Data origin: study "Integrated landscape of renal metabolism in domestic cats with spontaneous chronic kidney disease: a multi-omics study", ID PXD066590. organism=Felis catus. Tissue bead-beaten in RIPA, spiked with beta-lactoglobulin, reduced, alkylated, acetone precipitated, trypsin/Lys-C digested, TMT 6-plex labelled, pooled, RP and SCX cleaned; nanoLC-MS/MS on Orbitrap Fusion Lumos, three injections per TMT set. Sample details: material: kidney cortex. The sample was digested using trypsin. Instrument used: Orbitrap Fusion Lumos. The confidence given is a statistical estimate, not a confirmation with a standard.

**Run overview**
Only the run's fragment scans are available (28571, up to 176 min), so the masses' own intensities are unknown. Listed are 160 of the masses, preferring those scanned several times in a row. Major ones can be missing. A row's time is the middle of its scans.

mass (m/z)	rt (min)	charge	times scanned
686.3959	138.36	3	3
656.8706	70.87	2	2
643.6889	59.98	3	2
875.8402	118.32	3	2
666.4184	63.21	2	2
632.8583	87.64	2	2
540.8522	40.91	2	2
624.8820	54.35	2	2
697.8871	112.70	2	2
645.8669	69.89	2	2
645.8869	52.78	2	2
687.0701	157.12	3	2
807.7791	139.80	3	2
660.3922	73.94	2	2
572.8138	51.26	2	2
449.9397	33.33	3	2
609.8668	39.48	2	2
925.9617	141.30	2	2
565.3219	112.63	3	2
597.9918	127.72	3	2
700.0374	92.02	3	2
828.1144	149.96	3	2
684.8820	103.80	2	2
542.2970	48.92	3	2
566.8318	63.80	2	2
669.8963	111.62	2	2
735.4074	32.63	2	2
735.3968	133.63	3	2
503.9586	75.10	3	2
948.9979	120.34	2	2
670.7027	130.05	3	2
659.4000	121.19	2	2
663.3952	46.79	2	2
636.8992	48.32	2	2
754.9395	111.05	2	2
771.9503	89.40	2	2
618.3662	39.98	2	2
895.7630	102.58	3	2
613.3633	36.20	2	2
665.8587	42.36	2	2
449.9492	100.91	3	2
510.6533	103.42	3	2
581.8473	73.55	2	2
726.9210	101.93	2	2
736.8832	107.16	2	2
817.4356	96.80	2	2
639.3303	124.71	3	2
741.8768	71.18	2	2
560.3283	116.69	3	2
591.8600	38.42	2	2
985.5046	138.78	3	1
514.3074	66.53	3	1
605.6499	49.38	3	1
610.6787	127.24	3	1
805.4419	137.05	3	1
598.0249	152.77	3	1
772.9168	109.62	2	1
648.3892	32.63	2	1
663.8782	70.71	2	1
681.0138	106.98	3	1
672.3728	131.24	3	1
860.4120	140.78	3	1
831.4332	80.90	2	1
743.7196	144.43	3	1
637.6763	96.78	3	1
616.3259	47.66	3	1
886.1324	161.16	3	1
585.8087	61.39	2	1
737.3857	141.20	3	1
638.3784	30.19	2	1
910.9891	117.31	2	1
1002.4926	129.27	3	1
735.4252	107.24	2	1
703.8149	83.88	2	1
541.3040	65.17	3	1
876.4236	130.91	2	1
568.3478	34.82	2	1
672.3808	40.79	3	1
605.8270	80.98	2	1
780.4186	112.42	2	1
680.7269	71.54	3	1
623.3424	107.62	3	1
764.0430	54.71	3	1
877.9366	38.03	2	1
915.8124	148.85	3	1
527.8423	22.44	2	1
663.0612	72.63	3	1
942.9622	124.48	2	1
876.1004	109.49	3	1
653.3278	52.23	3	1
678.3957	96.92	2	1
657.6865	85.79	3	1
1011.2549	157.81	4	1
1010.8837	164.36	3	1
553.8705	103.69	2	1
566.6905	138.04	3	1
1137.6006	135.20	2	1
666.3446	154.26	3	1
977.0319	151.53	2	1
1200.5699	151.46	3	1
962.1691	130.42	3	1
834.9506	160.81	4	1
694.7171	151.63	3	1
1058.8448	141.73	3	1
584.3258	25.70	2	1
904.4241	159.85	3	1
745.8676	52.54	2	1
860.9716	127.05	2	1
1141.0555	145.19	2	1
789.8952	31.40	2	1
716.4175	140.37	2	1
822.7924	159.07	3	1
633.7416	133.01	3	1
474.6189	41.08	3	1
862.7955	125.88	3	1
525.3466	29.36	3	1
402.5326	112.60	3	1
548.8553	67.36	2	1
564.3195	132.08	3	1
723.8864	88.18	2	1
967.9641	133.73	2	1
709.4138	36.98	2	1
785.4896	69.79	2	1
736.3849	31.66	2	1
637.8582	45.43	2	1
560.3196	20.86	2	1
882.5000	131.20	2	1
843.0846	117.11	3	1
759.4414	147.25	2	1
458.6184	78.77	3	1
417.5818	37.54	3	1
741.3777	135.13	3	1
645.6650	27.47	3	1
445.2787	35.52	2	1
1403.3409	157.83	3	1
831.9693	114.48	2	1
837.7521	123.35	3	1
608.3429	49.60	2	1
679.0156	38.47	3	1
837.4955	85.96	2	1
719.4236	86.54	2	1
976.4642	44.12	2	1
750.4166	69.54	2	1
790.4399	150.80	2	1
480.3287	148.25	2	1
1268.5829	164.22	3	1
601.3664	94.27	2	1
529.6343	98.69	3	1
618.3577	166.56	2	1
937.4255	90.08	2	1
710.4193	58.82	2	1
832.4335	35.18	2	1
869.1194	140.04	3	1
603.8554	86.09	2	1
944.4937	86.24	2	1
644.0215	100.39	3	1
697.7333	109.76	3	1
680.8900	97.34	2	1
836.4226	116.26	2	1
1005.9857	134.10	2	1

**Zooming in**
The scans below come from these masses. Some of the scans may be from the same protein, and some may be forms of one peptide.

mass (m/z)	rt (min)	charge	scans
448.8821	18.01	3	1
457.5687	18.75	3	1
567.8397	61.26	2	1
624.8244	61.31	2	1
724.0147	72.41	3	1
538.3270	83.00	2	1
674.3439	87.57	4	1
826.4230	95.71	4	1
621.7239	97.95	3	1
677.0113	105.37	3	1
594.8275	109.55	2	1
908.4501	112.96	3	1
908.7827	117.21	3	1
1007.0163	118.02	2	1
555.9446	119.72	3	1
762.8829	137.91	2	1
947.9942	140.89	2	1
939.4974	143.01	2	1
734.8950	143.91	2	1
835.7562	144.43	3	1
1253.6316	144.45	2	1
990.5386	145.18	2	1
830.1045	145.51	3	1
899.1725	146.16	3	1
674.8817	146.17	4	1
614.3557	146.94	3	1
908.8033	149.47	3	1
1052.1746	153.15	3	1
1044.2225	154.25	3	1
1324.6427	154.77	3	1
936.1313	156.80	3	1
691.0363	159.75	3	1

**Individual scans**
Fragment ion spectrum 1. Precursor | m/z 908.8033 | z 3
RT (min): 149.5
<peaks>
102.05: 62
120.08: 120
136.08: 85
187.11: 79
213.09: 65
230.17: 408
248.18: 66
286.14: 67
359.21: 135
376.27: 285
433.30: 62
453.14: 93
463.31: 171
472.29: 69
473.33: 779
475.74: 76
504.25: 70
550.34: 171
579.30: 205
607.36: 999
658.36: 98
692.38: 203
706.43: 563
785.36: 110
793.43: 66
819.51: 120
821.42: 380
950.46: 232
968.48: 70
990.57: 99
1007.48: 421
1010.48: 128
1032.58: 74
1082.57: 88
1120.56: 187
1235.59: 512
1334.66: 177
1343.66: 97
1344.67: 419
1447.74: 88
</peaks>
Fragment ions:
376.27: y1
463.31: y2
550.34: y3
607.36: y4
706.43: y5
819.51: y6
990.57: y8
579.30: b3
692.38: b4
821.42: b5
950.46: b6
1007.48: b7
1120.56: b8
1235.59: b9
1334.66: b10
1447.74: b11
793.43: a5
286.14: int. GID
102.05: E immonium
136.08: Y immonium
230.17: tag ion
Proposed peptide: (+229.16)-YGELEEGIDVLDGDGNLVGSSK(+229.16) [99%]
Protein: Sidoreflexin (SFXN5, A0ABI7XKP7)

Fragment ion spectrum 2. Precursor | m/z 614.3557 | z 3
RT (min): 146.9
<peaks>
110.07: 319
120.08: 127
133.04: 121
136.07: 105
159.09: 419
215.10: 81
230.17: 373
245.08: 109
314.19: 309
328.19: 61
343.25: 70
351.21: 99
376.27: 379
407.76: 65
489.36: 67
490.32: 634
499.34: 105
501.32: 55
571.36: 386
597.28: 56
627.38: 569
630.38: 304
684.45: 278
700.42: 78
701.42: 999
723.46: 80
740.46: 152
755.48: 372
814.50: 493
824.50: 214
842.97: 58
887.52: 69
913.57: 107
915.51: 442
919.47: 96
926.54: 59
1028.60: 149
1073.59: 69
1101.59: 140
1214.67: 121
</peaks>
Fragment ions:
376.27: y1
490.32: y2
627.38: y3
314.19: y3++
740.46: y4
926.54: y5
343.25: b1
571.36: b3
684.45: b4
755.48: b5
915.51: b6
1101.59: b7
1214.67: b8
887.52: a6
1073.59: a7
110.07: H immonium
133.04: C(cam) immonium
159.09: W immonium
230.17: tag ion
Proposed peptide: (+229.16)-LLDIAC(+57.02)WLHNK(+229.16) [99%]
Protein: Cathepsin D (A0ABI7W5T3)

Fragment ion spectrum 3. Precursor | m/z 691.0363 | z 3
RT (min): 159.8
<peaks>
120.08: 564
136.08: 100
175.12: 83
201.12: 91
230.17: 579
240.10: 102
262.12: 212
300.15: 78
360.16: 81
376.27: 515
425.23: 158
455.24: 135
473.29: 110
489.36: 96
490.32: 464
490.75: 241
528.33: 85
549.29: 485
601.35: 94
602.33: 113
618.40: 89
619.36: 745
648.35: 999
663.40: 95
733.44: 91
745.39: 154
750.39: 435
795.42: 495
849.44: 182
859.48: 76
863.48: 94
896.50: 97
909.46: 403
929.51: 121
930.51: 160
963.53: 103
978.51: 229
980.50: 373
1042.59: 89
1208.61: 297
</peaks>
Fragment ions:
376.27: y1
490.32: y2
619.36: y3
750.39: y4
863.48: y5
978.51: y6
549.29: b3
648.35: b4
795.42: b5
909.46: b6
980.50: b7
1208.61: b9
473.29: y2-NH3
601.35: y3-H2O
602.33: y3-NH3
262.12: int. FN
300.15: int. ALD
360.16: int. DLM
120.08: F immonium
230.17: tag ion
Proposed peptide: (+229.16)-GFDVFNALDLMENK(+229.16) [99%]
Protein: Glycylpeptide N-tetradecanoyltransferase (NMT1, A0ABI7WYW0)

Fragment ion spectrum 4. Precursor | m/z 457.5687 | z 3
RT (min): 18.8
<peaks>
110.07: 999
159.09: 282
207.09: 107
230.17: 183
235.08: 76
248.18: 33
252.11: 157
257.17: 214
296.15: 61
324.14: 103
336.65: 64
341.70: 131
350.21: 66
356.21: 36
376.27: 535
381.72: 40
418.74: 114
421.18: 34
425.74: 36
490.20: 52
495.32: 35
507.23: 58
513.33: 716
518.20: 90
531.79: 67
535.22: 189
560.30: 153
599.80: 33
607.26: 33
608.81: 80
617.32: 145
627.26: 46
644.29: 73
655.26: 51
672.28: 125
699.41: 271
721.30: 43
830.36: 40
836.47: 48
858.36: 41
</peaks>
Fragment ions:
376.27: y1
513.33: y2
257.17: y2++
699.41: y3
350.21: y3++
836.47: y4
418.74: y4++
531.79: y6++
560.30: y7++
617.32: y8++
252.11: b2
535.22: b5
672.28: b6
336.65: b6++
858.36: b7
495.32: y2-H2O
341.70: y3-NH3++
608.81: y8-NH3++
235.08: b2-NH3
518.20: b5-NH3
655.26: b6-NH3
507.23: a5
644.29: a6
830.36: a7
296.15: int. HW-CO
324.14: int. HW
421.18: int. GPEH
110.07: H immonium
159.09: W immonium
230.17: tag ion
Proposed peptide: HNGPEHWHK(+229.16) [99%]
Protein: Carbonic anhydrase (CA2, A0ABI7XXV4)

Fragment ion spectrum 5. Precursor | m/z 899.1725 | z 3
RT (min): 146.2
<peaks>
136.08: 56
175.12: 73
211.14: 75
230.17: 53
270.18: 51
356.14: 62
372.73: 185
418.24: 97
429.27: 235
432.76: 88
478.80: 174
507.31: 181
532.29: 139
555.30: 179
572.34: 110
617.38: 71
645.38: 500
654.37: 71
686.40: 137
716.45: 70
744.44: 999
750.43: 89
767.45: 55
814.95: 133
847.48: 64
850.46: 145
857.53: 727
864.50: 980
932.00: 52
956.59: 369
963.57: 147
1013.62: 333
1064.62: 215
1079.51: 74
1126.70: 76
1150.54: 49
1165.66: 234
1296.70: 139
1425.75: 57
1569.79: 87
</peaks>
Fragment ions:
175.12: y1
418.24: y4
555.30: y5
654.37: y6
767.45: y7
864.50: y8
432.76: y8++
963.57: y9
1064.62: y10
1165.66: y11
1296.70: y12
1425.75: y13
1569.79: y15
532.29: b4
645.38: b5
744.44: b6
857.53: b7
956.59: b8
1013.62: b9
1126.70: b10
750.43: y7-NH3
847.48: y8-NH3
617.38: a5
716.45: a6
211.14: int. PL
270.18: int. LVG
230.17: tag ion
Proposed peptide: (+229.16)-SGGTLVLVGLGSEMTTVPLVHAATR [99%]
Protein: Sorbitol dehydrogenase (SORD, A0ABI8A7R5)

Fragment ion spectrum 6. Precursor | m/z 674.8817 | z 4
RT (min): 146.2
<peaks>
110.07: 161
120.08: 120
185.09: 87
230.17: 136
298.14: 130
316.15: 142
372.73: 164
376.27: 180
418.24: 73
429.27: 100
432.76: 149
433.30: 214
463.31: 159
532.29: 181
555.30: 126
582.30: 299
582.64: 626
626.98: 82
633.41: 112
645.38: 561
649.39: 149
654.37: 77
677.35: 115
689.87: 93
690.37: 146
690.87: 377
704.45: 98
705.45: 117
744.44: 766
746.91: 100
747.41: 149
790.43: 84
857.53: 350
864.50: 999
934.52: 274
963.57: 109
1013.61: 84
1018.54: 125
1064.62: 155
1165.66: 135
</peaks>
Fragment ions:
418.24: y4
555.30: y5
654.37: y6
864.50: y8
432.76: y8++
963.57: y9
1064.62: y10
1165.66: y11
532.29: b4
645.38: b5
744.44: b6
857.53: b7
1013.61: b9
110.07: H immonium
230.17: tag ion
Proposed peptide: (+229.16)-SGGTLVLVGLGSEMTTVPLVHAATR isolated at M+1 [99%]
Protein: Sorbitol dehydrogenase (SORD, A0ABI8A7R5)

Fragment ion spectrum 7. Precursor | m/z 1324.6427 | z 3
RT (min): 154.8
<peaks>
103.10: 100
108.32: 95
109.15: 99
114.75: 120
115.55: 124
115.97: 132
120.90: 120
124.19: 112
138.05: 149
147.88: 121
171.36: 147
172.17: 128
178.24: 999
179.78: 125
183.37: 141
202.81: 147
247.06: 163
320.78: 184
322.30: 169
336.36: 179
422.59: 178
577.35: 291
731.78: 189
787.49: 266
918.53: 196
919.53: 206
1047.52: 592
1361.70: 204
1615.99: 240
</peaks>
Fragment ions:
1047.52: y10
577.35: b3
787.49: b5
918.53: b6
1361.70: b10
Proposed peptide: (+229.16)-ALYPLMNVDDLYGTLYVPHDGTMDPAGTC(+57.02)TALTR isolated at M+1 [60%]
Protein: Sarcosine dehydrogenase (SARDH, A0ABI7VTS0), if the peptide is right

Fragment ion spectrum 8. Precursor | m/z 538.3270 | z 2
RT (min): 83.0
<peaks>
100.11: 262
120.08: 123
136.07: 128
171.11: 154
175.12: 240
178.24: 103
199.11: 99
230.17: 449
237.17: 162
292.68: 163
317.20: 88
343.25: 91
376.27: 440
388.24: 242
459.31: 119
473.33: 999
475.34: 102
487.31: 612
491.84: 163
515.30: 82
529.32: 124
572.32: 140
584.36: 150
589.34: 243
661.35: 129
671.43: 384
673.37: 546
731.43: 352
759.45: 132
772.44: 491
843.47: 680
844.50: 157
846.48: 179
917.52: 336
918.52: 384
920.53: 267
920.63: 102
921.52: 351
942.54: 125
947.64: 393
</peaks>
Fragment ions:
175.12: y1
589.34: y5
759.45: y7
317.20: b1
388.24: b2
487.31: b3
584.36: b4
731.43: b5
844.50: b6
572.32: y5-NH3
459.31: a3
529.32: precursor-H2O++
120.08: F immonium
230.17: tag ion
Proposed peptide: (+229.16)-SAVPFLGR [99%]
Protein: Sarcosine dehydrogenase (SARDH, A0ABI7VTS0)
Likely also present: (+229.16)-LQSDVAVPTPK(+229.16), charge 3, m/z 538.33; its peaks: y1 376.27, y2 473.33, y4 671.43, b4 673.37, b5 772.44, b6 843.47, b7 942.54

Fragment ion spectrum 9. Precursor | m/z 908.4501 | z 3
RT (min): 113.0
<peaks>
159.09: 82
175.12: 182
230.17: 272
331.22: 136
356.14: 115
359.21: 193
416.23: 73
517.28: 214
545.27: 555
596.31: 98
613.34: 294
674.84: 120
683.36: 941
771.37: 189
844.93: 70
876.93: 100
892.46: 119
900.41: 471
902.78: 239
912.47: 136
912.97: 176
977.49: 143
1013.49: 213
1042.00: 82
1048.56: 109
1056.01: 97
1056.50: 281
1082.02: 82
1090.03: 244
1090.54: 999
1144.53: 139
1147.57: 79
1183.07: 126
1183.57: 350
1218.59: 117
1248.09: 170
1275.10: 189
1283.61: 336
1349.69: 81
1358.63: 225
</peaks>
Fragment ions:
175.12: y1
613.34: y5
683.36: y11++
912.47: y15++
1090.03: y18++
1183.07: y20++
359.21: b1
416.23: b2
545.27: b3
771.37: b5
900.41: b6
1013.49: b7
1144.53: b8
1358.63: b10
1056.01: b16++
1275.10: b20++
596.31: y5-NH3
892.46: y8-NH3
1048.56: y9-NH3
674.84: y11-NH3++
331.22: a1
517.28: a3
902.78: precursor-NH3+++
356.14: int. EPE
159.09: W immonium
230.17: tag ion
912.97: y15++ M+1
Proposed peptide: (+229.16)-EGEPEELMVDNWRPAQPLNNR [99%]
Protein: Carbonic anhydrase (CA2, A0ABI7XXV4)

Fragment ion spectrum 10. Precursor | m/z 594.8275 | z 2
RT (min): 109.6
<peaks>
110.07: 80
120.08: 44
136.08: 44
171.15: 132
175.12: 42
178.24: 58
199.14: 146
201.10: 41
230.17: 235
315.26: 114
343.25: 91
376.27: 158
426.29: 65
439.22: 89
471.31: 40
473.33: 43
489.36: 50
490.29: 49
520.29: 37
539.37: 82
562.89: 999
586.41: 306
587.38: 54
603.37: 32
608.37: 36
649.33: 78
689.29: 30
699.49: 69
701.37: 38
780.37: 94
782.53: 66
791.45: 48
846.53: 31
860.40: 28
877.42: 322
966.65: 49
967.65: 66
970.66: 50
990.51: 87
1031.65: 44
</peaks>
Fragment ions: no ion series assigned
Proposed peptide: no peptide assigned

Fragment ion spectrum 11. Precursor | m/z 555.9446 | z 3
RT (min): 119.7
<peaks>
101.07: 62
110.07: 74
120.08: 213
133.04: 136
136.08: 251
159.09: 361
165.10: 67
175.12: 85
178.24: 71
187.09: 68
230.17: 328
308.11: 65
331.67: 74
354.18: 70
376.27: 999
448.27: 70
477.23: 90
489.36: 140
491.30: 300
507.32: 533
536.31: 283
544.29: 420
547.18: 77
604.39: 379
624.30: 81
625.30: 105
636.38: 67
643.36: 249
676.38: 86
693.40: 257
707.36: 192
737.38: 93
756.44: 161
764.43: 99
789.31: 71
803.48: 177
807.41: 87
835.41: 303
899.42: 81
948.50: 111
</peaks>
Fragment ions:
376.27: y1
507.32: y2
693.40: y3
764.43: y4
789.31: b7
133.04: C(cam) immonium
159.09: W immonium
230.17: tag ion
Proposed peptide: IEC(+57.02)VGDDIAWMK(+229.16) [90%]
Protein: Phosphoenolpyruvate carboxykinase, cytosolic [GTP] (PCK1, A0ABI7WKA3)

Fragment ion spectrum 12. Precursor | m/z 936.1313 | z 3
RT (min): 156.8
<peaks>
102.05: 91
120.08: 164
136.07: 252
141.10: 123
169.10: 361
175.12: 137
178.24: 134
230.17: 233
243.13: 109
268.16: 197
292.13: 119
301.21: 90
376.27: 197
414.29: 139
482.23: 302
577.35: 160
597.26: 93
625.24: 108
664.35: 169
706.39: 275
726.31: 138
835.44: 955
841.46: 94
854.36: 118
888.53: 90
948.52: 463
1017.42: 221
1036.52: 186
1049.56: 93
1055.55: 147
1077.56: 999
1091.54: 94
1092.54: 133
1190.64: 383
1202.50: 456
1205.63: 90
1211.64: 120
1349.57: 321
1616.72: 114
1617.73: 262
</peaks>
Fragment ions:
175.12: y1
482.23: y4
597.26: y5
726.31: y6
854.36: y7
1017.42: y8
1202.50: y10
1349.57: y11
1616.72: y14
301.21: b1
414.29: b2
577.35: b3
706.39: b4
835.44: b5
948.52: b6
1077.56: b7
1190.64: b8
1049.56: a7
141.10: int. PA-CO
169.10: int. PA
243.13: int. EL
268.16: int. PAV
292.13: int. QY
102.05: E immonium
120.08: F immonium
136.07: Y immonium
230.17: tag ion
Proposed peptide: (+229.16)-ALYEELELPAVFGQYQEDSYGR [99%]
Protein: Farnesyl pyrophosphate synthase (FDPS, A0ABI7WY04)

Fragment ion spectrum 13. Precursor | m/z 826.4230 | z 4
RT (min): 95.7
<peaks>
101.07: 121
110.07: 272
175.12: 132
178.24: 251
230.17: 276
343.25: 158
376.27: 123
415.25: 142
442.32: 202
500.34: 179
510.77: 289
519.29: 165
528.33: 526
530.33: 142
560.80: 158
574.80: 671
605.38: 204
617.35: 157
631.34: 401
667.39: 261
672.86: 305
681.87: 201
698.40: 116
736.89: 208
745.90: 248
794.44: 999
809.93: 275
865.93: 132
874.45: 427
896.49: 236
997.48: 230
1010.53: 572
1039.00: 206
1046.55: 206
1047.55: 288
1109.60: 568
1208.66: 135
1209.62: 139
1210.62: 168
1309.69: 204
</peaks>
Fragment ions:
175.12: y1
530.33: y4
667.39: y5
896.49: y7
1010.53: y8
1109.60: y9
1208.66: y10
415.25: b3
528.33: b4
698.40: b6
510.77: b9++
574.80: b10++
631.34: b11++
681.87: b12++
745.90: b13++
809.93: b14++
874.45: b15++
997.48: b17++
672.86: b12-H2O++
736.89: b13-H2O++
865.93: b15-NH3++
1039.00: b18-H2O++
500.34: a4
101.07: Q immonium
110.07: H immonium
230.17: tag ion
Proposed peptide: (+229.16)-GAGIP(+15.99)GQHGQITQQEMDTVVNTQHEILR [99%]
Protein: L-type lectin-like domain-containing protein (LMAN1, A0ABI7XWC2)

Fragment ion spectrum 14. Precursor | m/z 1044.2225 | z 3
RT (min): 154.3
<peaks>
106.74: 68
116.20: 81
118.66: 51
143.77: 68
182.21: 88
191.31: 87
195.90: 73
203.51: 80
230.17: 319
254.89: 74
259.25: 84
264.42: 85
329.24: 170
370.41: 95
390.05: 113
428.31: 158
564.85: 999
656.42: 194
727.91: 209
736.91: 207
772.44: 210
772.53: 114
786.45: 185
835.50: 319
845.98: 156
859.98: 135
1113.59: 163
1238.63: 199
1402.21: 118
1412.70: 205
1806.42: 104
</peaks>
Fragment ions:
835.50: y7
1113.59: y9
1412.70: y12
329.24: b1
428.31: b2
656.42: b4
564.85: b6++
736.91: b9++
786.45: b10++
859.98: b11++
727.91: b9-H2O++
230.17: tag ion
Proposed peptide: (+229.16)-VVLDK(+229.16)DPC(+57.02)SVFPSDYDLFISLSR [90%]
Protein: ADP-ribosyl cyclase/cyclic ADP-ribose hydrolase (BST1, A0ABI7YJ19)

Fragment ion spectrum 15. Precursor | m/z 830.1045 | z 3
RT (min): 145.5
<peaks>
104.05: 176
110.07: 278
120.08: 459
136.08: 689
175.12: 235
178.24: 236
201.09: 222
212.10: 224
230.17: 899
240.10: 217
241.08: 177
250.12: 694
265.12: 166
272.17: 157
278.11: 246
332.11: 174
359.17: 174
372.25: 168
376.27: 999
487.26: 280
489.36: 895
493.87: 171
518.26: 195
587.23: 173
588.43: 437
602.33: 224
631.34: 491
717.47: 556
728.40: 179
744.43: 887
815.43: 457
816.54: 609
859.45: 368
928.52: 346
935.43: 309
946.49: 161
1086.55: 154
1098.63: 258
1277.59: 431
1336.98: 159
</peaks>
Fragment ions:
175.12: y1
487.26: y5
728.40: y7
815.43: y8
928.52: y9
1098.63: y11
518.26: b2
631.34: b3
744.43: b4
859.45: b5
946.49: b6
1277.59: b9
332.11: int. SED
230.17: tag ion
Proposed peptide: (+229.16)-C(+57.02)QLIDSSEDLGLISIQGPASR [99%]
Protein: Sarcosine dehydrogenase (SARDH, A0ABI7VTS0)

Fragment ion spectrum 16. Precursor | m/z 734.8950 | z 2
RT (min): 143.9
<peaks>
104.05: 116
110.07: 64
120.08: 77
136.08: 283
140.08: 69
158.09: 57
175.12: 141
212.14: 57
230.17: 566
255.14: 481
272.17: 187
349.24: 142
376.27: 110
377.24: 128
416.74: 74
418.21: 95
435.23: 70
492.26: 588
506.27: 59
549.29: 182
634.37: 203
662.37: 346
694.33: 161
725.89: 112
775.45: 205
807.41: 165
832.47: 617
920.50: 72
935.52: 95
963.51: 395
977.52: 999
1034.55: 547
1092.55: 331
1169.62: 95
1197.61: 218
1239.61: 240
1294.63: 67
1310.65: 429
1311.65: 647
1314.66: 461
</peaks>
Fragment ions:
175.12: y1
272.17: y2
435.23: y3
506.27: y4
694.33: y6
807.41: y7
920.50: y8
977.52: y9
1092.55: y10
377.24: b1
492.26: b2
549.29: b3
662.37: b4
775.45: b5
832.47: b6
963.51: b7
1034.55: b8
1197.61: b9
158.09: y1-NH3
255.14: y2-NH3
418.21: y3-NH3
349.24: a1
634.37: a4
935.52: a7
1169.62: a9
725.89: precursor-H2O++
104.05: M immonium
120.08: F immonium
136.08: Y immonium
230.17: tag ion
Proposed peptide: (+229.16)-FDGILGMAYPR [99%]
Protein: Cathepsin D (A0ABI7W5T3)

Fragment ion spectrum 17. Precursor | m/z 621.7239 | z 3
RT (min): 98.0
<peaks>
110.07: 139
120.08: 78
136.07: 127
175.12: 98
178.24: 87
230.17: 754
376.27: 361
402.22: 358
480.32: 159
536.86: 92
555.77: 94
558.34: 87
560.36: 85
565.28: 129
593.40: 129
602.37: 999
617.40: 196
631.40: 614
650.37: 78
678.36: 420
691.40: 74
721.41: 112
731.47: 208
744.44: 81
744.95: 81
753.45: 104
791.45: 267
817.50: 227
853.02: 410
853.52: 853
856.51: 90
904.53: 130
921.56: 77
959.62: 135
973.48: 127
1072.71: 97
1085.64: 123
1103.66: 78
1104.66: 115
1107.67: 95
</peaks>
Fragment ions:
376.27: y1
602.37: y3
959.62: y4
480.32: y4++
1072.71: y5
536.86: y5++
593.40: y6++
731.47: y8++
402.22: b2
565.28: b3
678.36: b4
791.45: b5
904.53: b6
631.40: b7++
744.44: b9++
650.37: a4
136.07: Y immonium
230.17: tag ion
744.95: b9++ M+1
Proposed peptide: (+229.16)-GDYLILK(+229.16)PEK(+229.16) [99%]
Protein: L-2-hydroxyglutarate dehydrogenase, mitochondrial (L2HGDH, A0ABI7WK43)

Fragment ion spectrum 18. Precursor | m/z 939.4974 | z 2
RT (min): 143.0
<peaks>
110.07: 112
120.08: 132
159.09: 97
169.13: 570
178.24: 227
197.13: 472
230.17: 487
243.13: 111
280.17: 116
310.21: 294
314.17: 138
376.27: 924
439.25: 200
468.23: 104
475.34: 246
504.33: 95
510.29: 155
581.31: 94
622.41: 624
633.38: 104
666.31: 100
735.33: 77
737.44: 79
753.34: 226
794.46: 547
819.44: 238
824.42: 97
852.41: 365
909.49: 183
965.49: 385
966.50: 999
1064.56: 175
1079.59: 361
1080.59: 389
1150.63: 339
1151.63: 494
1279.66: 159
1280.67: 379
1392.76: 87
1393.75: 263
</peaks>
Fragment ions:
376.27: y1
475.34: y2
622.41: y3
737.44: y4
794.46: y5
909.49: y6
966.50: y7
1079.59: y8
1150.63: y9
1279.66: y10
1392.76: y11
468.23: b5-H2O
581.31: b6-H2O
169.13: int. PV-CO
197.13: int. PV
243.13: int. LE
310.21: int. PVL
314.17: int. LEA
439.25: int. PVLE
510.29: int. PVLEA
120.08: F immonium
230.17: tag ion
1080.59: y8 M+1
Proposed peptide: MGTPVLEALGDGDFVK(+229.16) [99%]
Protein: Phosphoenolpyruvate carboxykinase, cytosolic [GTP] (PCK1, A0ABI7WKA3)

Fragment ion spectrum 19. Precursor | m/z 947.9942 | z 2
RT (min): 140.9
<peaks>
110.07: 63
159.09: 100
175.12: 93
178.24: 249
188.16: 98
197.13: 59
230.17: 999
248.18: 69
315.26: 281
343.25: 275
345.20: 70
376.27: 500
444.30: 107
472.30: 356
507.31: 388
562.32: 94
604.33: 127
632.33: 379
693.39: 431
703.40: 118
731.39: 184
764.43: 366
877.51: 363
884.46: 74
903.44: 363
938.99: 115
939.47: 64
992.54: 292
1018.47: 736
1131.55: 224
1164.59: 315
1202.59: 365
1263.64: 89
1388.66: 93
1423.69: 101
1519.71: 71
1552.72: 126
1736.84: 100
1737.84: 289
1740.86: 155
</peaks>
Against scan 11, this peptide measures about 229.16 Da heavier. Shared peaks include that scan's y1, y2, y3 and y4. Moved by the same mass: that scan's b7 to 1018.47.
Fragment ions:
376.27: y1
507.31: y2
693.39: y3
764.43: y4
877.51: y5
992.54: y6
1164.59: y8
1263.64: y9
1423.69: y10
1552.72: y11
343.25: b1
472.30: b2
632.33: b3
731.39: b4
903.44: b6
1018.47: b7
1131.55: b8
1202.59: b9
1388.66: b10
1519.71: b11
315.26: a1
444.30: a2
604.33: a3
703.40: a4
938.99: precursor-H2O++
939.47: precursor-NH3++
159.09: W immonium
230.17: tag ion
Proposed peptide: (+229.16)-IEC(+57.02)VGDDIAWMK(+229.16) [99%]
Protein: Phosphoenolpyruvate carboxykinase, cytosolic [GTP] (PCK1, A0ABI7WKA3)

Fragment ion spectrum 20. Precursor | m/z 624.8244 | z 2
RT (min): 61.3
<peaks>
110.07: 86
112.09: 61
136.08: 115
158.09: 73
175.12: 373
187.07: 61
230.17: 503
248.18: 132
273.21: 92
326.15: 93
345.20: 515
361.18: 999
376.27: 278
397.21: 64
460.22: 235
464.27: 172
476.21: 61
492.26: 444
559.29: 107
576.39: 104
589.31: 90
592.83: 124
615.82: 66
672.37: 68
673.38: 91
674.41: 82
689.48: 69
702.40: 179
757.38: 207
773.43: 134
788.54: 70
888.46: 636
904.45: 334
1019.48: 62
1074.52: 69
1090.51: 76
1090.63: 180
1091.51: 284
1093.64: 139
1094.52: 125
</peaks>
Fragment ions:
175.12: y1
361.18: y3
476.21: y4
757.38: y7
904.45: y8
345.20: b1
492.26: b2
589.31: b3
702.40: b4
773.43: b5
888.46: b6
1074.52: b8
158.09: y1-NH3
464.27: a2
674.41: a4
615.82: precursor-H2O++
187.07: int. AN(+0.98)
397.21: int. PIAN(+0.98)
112.09: R-NH3 immonium
230.17: tag ion
Proposed peptide: (+229.16)-DFPIAN(+0.98)GER [99%]
Protein: Carbonic anhydrase (CA2, A0ABI7XXV4)

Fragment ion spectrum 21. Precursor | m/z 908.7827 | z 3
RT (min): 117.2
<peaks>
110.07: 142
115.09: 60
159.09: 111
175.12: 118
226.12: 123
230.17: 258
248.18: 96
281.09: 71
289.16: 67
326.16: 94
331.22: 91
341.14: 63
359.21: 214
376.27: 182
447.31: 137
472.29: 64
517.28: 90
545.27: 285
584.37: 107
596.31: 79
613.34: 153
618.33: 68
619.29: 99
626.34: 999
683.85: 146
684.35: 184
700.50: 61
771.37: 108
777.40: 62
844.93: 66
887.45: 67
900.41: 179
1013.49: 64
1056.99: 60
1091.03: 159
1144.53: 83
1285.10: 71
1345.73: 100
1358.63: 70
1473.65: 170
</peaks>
Compared with scan 9, this peptide measures about 1.00 Da heavier. The peaks in common include that scan's b3, b5, b6, b7, b8, b10, y1 and y5. Moved by the same mass, divided by the ion's charge: that scan's y11++ to 683.85.
Fragment ions:
175.12: y1
289.16: y2
613.34: y5
626.34: y10++
683.85: y11++
359.21: b1
545.27: b3
771.37: b5
900.41: b6
1013.49: b7
1144.53: b8
1358.63: b10
1473.65: b11
596.31: y5-NH3
331.22: a1
517.28: a3
226.12: int. QP
159.09: W immonium
230.17: tag ion
684.35: y11++ M+1
Proposed peptide: (+229.16)-EGEPEELMVDN(+0.98)WRPAQPLNNR [99%]
Protein: Carbonic anhydrase (CA2, A0ABI7XXV4)

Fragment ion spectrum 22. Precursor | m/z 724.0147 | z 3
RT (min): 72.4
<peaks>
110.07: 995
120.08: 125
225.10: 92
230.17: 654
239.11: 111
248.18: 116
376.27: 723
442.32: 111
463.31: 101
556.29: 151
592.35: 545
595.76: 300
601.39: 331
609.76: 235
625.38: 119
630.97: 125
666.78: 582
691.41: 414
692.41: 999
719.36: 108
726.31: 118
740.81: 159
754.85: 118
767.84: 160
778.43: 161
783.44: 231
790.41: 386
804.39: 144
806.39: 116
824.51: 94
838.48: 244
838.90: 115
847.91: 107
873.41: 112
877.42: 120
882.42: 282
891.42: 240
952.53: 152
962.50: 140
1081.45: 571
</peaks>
Fragment ions:
376.27: y1
592.35: y3
691.41: y4
838.48: y5
952.53: y6
556.29: b2
719.36: b3
806.39: b4
1081.45: b6
609.76: b7++
666.78: b8++
110.07: H immonium
120.08: F immonium
230.17: tag ion
Proposed peptide: (+229.16)-YYYSC(+57.02)DHNFVTDK(+229.16) [99%]
Protein: Sushi domain-containing protein (A0ABI7ZLC8)

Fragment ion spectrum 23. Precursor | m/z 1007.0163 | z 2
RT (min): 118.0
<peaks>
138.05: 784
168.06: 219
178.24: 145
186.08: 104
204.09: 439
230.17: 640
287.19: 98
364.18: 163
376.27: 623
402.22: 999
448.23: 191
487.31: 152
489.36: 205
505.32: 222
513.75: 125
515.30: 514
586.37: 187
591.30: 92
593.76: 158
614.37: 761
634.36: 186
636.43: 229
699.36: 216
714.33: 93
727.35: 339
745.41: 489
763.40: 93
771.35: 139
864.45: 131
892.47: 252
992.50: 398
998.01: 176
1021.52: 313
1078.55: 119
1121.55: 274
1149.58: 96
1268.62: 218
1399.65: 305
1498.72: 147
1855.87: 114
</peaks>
Fragment ions:
376.27: y1
505.32: y2
634.36: y3
763.40: y4
864.45: y5
992.50: y7
1121.55: y8
1268.62: y9
1399.65: y10
1498.72: y11
287.19: b1
402.22: b2
515.30: b3
614.37: b4
745.41: b5
892.47: b6
1021.52: b7
1078.55: b8
1149.58: b9
487.31: a3
586.37: a4
998.01: precursor-H2O++
230.17: tag ion
Proposed peptide: (+229.16)-GDIVMFEGATEEEK(+229.16) [99%]
Protein: Carboxylesterase 5A (CES5A, Q8I034)

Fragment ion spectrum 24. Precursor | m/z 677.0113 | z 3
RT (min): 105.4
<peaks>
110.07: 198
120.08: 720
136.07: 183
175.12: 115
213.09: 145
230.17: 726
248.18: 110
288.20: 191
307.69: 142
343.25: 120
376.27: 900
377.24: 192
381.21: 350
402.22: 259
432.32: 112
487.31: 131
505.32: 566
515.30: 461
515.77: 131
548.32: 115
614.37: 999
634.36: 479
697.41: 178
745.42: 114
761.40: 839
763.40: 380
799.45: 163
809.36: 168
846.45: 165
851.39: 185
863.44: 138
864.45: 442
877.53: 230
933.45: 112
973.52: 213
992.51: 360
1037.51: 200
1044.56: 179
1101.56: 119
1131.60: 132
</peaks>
Compared with scan 23, the neutral mass is about 15.99 Da heavier. The peaks in common include that scan's b3, b4, y1, y2, y3, y4, y5 and y7. Moved by the same mass: scan 23's b5 to 761.40, b7 to 1037.51.
Fragment ions:
376.27: y1
505.32: y2
634.36: y3
763.40: y4
864.45: y5
992.51: y7
402.22: b2
515.30: b3
614.37: b4
761.40: b5
1037.51: b7
697.41: b5-CH4SO
973.52: b7-CH4SO
487.31: a3
120.08: F immonium
230.17: tag ion
Proposed peptide: (+229.16)-GDIVM(+15.99)FEGATEEEK(+229.16) [99%]
Protein: Carboxylesterase 5A (CES5A, Q8I034)

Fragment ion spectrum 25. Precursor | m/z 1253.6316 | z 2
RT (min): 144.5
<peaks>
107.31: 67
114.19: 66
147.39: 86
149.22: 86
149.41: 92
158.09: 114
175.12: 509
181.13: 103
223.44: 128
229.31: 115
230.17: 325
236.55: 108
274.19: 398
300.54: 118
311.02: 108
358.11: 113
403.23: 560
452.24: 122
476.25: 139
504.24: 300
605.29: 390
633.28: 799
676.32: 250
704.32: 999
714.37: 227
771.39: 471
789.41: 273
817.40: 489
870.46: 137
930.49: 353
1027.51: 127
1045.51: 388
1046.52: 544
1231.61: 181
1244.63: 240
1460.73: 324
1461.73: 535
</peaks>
Fragment ions:
175.12: y1
274.19: y2
403.23: y3
714.37: y6
771.39: y7
870.46: y8
1460.73: y14
504.24: b3
633.28: b4
704.32: b5
817.40: b6
930.49: b7
1045.51: b8
158.09: y1-NH3
1027.51: b8-H2O
476.25: a3
605.29: a4
676.32: a5
789.41: a6
230.17: tag ion
1046.52: b8 M+1
1461.73: y14 M+1
Proposed peptide: (+229.16)-GGC(+57.02)EAILDTGTSLMVGPVDEVR isolated at M+1 [99%]
Protein: Cathepsin D (A0ABI7W5T3)

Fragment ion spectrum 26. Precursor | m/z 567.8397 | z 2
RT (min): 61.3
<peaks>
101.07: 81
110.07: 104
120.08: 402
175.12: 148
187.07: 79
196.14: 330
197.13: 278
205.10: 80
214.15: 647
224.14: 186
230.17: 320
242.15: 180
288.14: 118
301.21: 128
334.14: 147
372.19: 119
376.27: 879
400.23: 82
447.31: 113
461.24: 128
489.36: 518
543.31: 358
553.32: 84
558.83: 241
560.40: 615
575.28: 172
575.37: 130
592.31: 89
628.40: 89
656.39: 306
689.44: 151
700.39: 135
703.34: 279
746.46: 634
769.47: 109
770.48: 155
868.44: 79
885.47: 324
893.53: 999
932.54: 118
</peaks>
Fragment ions:
376.27: y1
489.36: y2
560.40: y3
689.44: y4
746.46: y5
893.53: y6
242.15: b2
575.28: b5
224.14: b2-H2O
372.19: b3-NH3
101.07: a1
214.15: a2
558.83: precursor-H2O++
187.07: int. GE
205.10: int. FG
334.14: int. FGE
120.08: F immonium
230.17: tag ion
Proposed peptide: QIFGEAIK(+229.16) [99%]
Protein: Cathepsin D (A0ABI7W5T3)

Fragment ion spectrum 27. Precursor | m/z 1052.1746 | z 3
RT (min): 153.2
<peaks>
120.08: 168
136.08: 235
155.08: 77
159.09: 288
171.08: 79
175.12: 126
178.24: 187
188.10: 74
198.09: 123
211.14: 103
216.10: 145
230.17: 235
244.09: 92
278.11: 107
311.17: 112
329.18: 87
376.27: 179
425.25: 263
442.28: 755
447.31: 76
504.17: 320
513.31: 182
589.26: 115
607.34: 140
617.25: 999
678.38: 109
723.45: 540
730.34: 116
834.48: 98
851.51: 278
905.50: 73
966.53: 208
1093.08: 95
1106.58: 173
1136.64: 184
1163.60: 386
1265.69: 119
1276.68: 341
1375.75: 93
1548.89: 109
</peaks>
Fragment ions:
175.12: y1
442.28: y4
513.31: y5
723.45: y7
851.51: y8
966.53: y9
1136.64: y11
1265.69: y12
216.10: b2
329.18: b3
425.25: y4-NH3
834.48: y8-NH3
198.09: b2-H2O
311.17: b3-H2O
188.10: a2
155.08: int. PG
211.14: int. PL
244.09: int. DQ
120.08: F immonium
136.08: Y immonium
159.09: W immonium
Proposed peptide: NTIFTNVGETSDGGFYWEGIDQPLAPGIR [90%]
Protein: Phosphoenolpyruvate carboxykinase, cytosolic [GTP] (PCK1, A0ABI7WKA3)

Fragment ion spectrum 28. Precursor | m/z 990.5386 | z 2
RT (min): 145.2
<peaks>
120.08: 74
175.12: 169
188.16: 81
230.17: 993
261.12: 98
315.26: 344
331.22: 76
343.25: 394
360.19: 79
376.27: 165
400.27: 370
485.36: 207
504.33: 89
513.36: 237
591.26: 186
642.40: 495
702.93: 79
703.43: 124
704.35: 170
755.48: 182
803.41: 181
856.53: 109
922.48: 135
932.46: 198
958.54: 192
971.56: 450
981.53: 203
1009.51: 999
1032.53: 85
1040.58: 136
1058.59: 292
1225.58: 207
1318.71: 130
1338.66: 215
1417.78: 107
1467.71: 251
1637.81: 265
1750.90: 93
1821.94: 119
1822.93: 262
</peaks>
Fragment ions:
175.12: y1
922.48: y8
1009.51: y9
1225.58: y11
1338.66: y12
1467.71: y13
1637.81: y15
343.25: b1
400.27: b2
513.36: b3
642.40: b4
755.48: b5
856.53: b6
971.56: b7
1058.59: b8
1318.71: b10
1417.78: b11
1040.58: b8-H2O
315.26: a1
485.36: a3
981.53: precursor-H2O++
261.12: int. PY
360.19: int. PYV
230.17: tag ion
Proposed peptide: (+229.16)-IGIELTDSPYVVASMR [99%]
Protein: Phosphoenolpyruvate carboxykinase, cytosolic [GTP] (PCK1, A0ABI7WKA3)

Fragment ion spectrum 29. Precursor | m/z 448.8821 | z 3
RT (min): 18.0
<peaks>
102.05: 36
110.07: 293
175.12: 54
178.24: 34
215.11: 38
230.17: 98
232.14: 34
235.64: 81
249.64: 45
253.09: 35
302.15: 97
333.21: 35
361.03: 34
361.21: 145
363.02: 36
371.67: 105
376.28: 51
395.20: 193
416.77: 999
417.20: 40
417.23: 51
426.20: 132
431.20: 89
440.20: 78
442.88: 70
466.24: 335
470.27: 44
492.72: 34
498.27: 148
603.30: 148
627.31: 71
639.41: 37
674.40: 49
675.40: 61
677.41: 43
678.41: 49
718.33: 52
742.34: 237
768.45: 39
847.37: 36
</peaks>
Fragment ions:
175.12: y1
232.14: y2
395.20: y3
466.24: y4
603.30: y5
302.15: y5++
718.33: y6
847.37: y7
492.72: y8++
361.21: b1
498.27: b2
249.64: b2++
627.31: b3
742.34: b4
371.67: b4++
440.20: b5++
215.11: y2-NH3
431.20: b5-H2O++
333.21: a1
470.27: a2
442.88: precursor-H2O+++
253.09: int. DH
102.05: E immonium
110.07: H immonium
230.17: tag ion
Proposed peptide: (+229.16)-MHEDHAYGR [99%]
Protein: Sarcosine dehydrogenase (SARDH, A0ABI7VTS0)

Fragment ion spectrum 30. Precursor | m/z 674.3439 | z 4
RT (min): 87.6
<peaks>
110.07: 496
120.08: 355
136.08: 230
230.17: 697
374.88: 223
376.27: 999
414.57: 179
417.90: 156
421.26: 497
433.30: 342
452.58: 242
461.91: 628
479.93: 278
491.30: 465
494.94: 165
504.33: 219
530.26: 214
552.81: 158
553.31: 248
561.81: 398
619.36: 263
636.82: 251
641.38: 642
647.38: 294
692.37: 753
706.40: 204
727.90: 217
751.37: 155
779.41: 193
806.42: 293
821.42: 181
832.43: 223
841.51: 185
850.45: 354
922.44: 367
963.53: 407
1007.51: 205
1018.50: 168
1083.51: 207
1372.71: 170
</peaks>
Fragment ions:
376.27: y1
491.30: y2
619.36: y3
821.42: y5
1083.51: y7
841.51: b5
421.26: b5++
561.81: b8++
374.88: b8+++
692.37: b10++
461.91: b10+++
494.94: b11+++
806.42: b12++
552.81: b8-H2O++
110.07: H immonium
120.08: F immonium
230.17: tag ion
Proposed peptide: (+229.16)-RIINN(+0.98)GHSFNVEFDDSQDK(+229.16) [90%] or (+229.16)-RIIN(+0.98)NGHSFNVEFDDSQDK(+229.16) [5%]
Positional isomers that this scan does not fully resolve.
Protein: Carbonic anhydrase (CA2, A0ABI7XXV4)

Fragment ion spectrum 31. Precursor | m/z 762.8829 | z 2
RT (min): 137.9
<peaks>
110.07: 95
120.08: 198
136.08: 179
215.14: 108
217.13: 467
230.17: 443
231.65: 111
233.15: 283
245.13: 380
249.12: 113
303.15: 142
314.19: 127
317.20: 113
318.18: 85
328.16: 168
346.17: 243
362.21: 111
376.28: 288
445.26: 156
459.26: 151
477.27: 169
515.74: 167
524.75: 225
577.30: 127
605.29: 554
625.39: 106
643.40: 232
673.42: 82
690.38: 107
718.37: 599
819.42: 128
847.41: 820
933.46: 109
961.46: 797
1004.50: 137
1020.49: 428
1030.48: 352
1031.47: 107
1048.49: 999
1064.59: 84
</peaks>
Fragment ions:
233.15: y2
477.27: y4
317.20: b1
445.26: b2
605.29: b3
718.37: b4
847.41: b5
961.46: b6
1048.49: b7
215.14: y2-H2O
362.21: y3-H2O
459.26: y4-H2O
1030.48: b7-H2O
1031.47: b7-NH3
577.30: a3
690.38: a4
819.42: a5
933.46: a6
1020.49: a7
217.13: int. PF-CO
245.13: int. PF
249.12: int. FT
328.16: int. PFT-H2O
346.17: int. PFT
120.08: F immonium
230.17: tag ion
Proposed peptide: (+229.16)-SQC(+57.02)LENSPFTL [99%]
Protein: Beta-glucuronidase (GUSB, O97524)

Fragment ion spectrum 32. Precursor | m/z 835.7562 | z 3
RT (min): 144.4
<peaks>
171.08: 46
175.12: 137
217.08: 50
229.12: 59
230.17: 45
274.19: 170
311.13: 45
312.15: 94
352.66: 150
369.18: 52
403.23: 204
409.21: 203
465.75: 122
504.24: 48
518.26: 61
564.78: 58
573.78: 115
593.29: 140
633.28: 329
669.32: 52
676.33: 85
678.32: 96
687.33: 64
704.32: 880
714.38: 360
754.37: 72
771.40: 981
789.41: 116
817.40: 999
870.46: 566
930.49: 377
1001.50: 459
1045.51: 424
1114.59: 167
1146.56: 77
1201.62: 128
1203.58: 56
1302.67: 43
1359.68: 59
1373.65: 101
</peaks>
Fragment ions:
175.12: y1
274.19: y2
403.23: y3
518.26: y4
714.38: y6
771.40: y7
870.46: y8
1001.50: y9
1114.59: y10
1201.62: y11
1302.67: y12
1359.68: y13
504.24: b3
633.28: b4
704.32: b5
817.40: b6
930.49: b7
1045.51: b8
1146.56: b9
1203.58: b10
754.37: y7-NH3
1373.65: b12-H2O
676.33: a5
789.41: a6
217.08: int. DT
229.12: int. LD
312.15: int. PVD
369.18: int. GPVD
230.17: tag ion
Proposed peptide: (+229.16)-GGC(+57.02)EAILDTGTSLMVGPVDEVR [99%]
Protein: Cathepsin D (A0ABI7W5T3)

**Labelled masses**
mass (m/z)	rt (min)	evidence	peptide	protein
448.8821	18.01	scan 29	(+229.16)-MHEDHAYGR	SARDH
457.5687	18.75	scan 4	HNGPEHWHK(+229.16)	CA2
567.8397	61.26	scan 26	QIFGEAIK(+229.16)	Cathepsin D (A0ABI7W5T3)
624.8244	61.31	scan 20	(+229.16)-DFPIAN(+0.98)GER	CA2
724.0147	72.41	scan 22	(+229.16)-YYYSC(+57.02)DHNFVTDK(+229.16)	Sushi domain-containing protein (A0ABI7ZLC8)
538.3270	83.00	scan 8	(+229.16)-SAVPFLGR	SARDH
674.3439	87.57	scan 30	(+229.16)-RIINN(+0.98)GHSFNVEFDDSQDK(+229.16) (site uncertain)	CA2
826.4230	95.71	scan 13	(+229.16)-GAGIP(+15.99)GQHGQITQQEMDTVVNTQHEILR	LMAN1
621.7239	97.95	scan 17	(+229.16)-GDYLILK(+229.16)PEK(+229.16)	L2HGDH
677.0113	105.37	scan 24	(+229.16)-GDIVM(+15.99)FEGATEEEK(+229.16)	CES5A
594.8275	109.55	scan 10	not assigned	-
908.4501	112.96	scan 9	(+229.16)-EGEPEELMVDNWRPAQPLNNR	CA2
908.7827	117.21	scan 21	(+229.16)-EGEPEELMVDN(+0.98)WRPAQPLNNR	CA2
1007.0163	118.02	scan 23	(+229.16)-GDIVMFEGATEEEK(+229.16)	CES5A
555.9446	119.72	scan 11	IEC(+57.02)VGDDIAWMK(+229.16)	PCK1
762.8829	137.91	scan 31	(+229.16)-SQC(+57.02)LENSPFTL	GUSB
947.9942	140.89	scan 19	(+229.16)-IEC(+57.02)VGDDIAWMK(+229.16)	PCK1
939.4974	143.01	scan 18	MGTPVLEALGDGDFVK(+229.16)	PCK1
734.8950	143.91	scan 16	(+229.16)-FDGILGMAYPR	Cathepsin D (A0ABI7W5T3)
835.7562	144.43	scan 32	(+229.16)-GGC(+57.02)EAILDTGTSLMVGPVDEVR	Cathepsin D (A0ABI7W5T3)
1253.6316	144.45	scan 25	(+229.16)-GGC(+57.02)EAILDTGTSLMVGPVDEVR isolated at M+1	Cathepsin D (A0ABI7W5T3)
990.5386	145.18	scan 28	(+229.16)-IGIELTDSPYVVASMR	PCK1
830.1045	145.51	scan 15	(+229.16)-C(+57.02)QLIDSSEDLGLISIQGPASR	SARDH
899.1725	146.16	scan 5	(+229.16)-SGGTLVLVGLGSEMTTVPLVHAATR	SORD
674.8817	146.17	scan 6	(+229.16)-SGGTLVLVGLGSEMTTVPLVHAATR isolated at M+1	SORD
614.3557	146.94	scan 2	(+229.16)-LLDIAC(+57.02)WLHNK(+229.16)	Cathepsin D (A0ABI7W5T3)
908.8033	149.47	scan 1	(+229.16)-YGELEEGIDVLDGDGNLVGSSK(+229.16)	SFXN5
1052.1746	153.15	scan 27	NTIFTNVGETSDGGFYWEGIDQPLAPGIR	PCK1
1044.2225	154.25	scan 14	(+229.16)-VVLDK(+229.16)DPC(+57.02)SVFPSDYDLFISLSR	BST1
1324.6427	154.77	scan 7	(+229.16)-ALYPLMNVDDLYGTLYVPHDGTMDPAGTC(+57.02)TALTR isolated at M+1 (uncertain)	SARDH, if the peptide is right
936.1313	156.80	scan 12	(+229.16)-ALYEELELPAVFGQYQEDSYGR	FDPS
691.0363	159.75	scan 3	(+229.16)-GFDVFNALDLMENK(+229.16)	NMT1

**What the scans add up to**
- Scans 2, 16, 25, 26 and 32: 4 peptides of Cathepsin D (A0ABI7W5T3). These scans cover residues 113-123, 174-181, 192-202 and 285-306 of its 409 residues.
- Scans 4, 9, 20, 21 and 30: 4 peptides of Carbonic anhydrase (CA2, A0ABI7XXV4). These scans cover residues 10-27, 58-76 and 233-253 of its 260 residues.
- Scans 8, 15 and 29: 3 peptides of Sarcosine dehydrogenase (SARDH, A0ABI7VTS0). These scans cover residues 602-610, 741-761 and 873-880 of its 988 residues. Scan 7 may belong here too.
- Scans 11, 18, 19, 27 and 28: 4 peptides of Phosphoenolpyruvate carboxykinase, cytosolic [GTP] (PCK1, A0ABI7WKA3). These scans cover residues 156-171, 176-191, 305-316 and 354-382 of its 622 residues.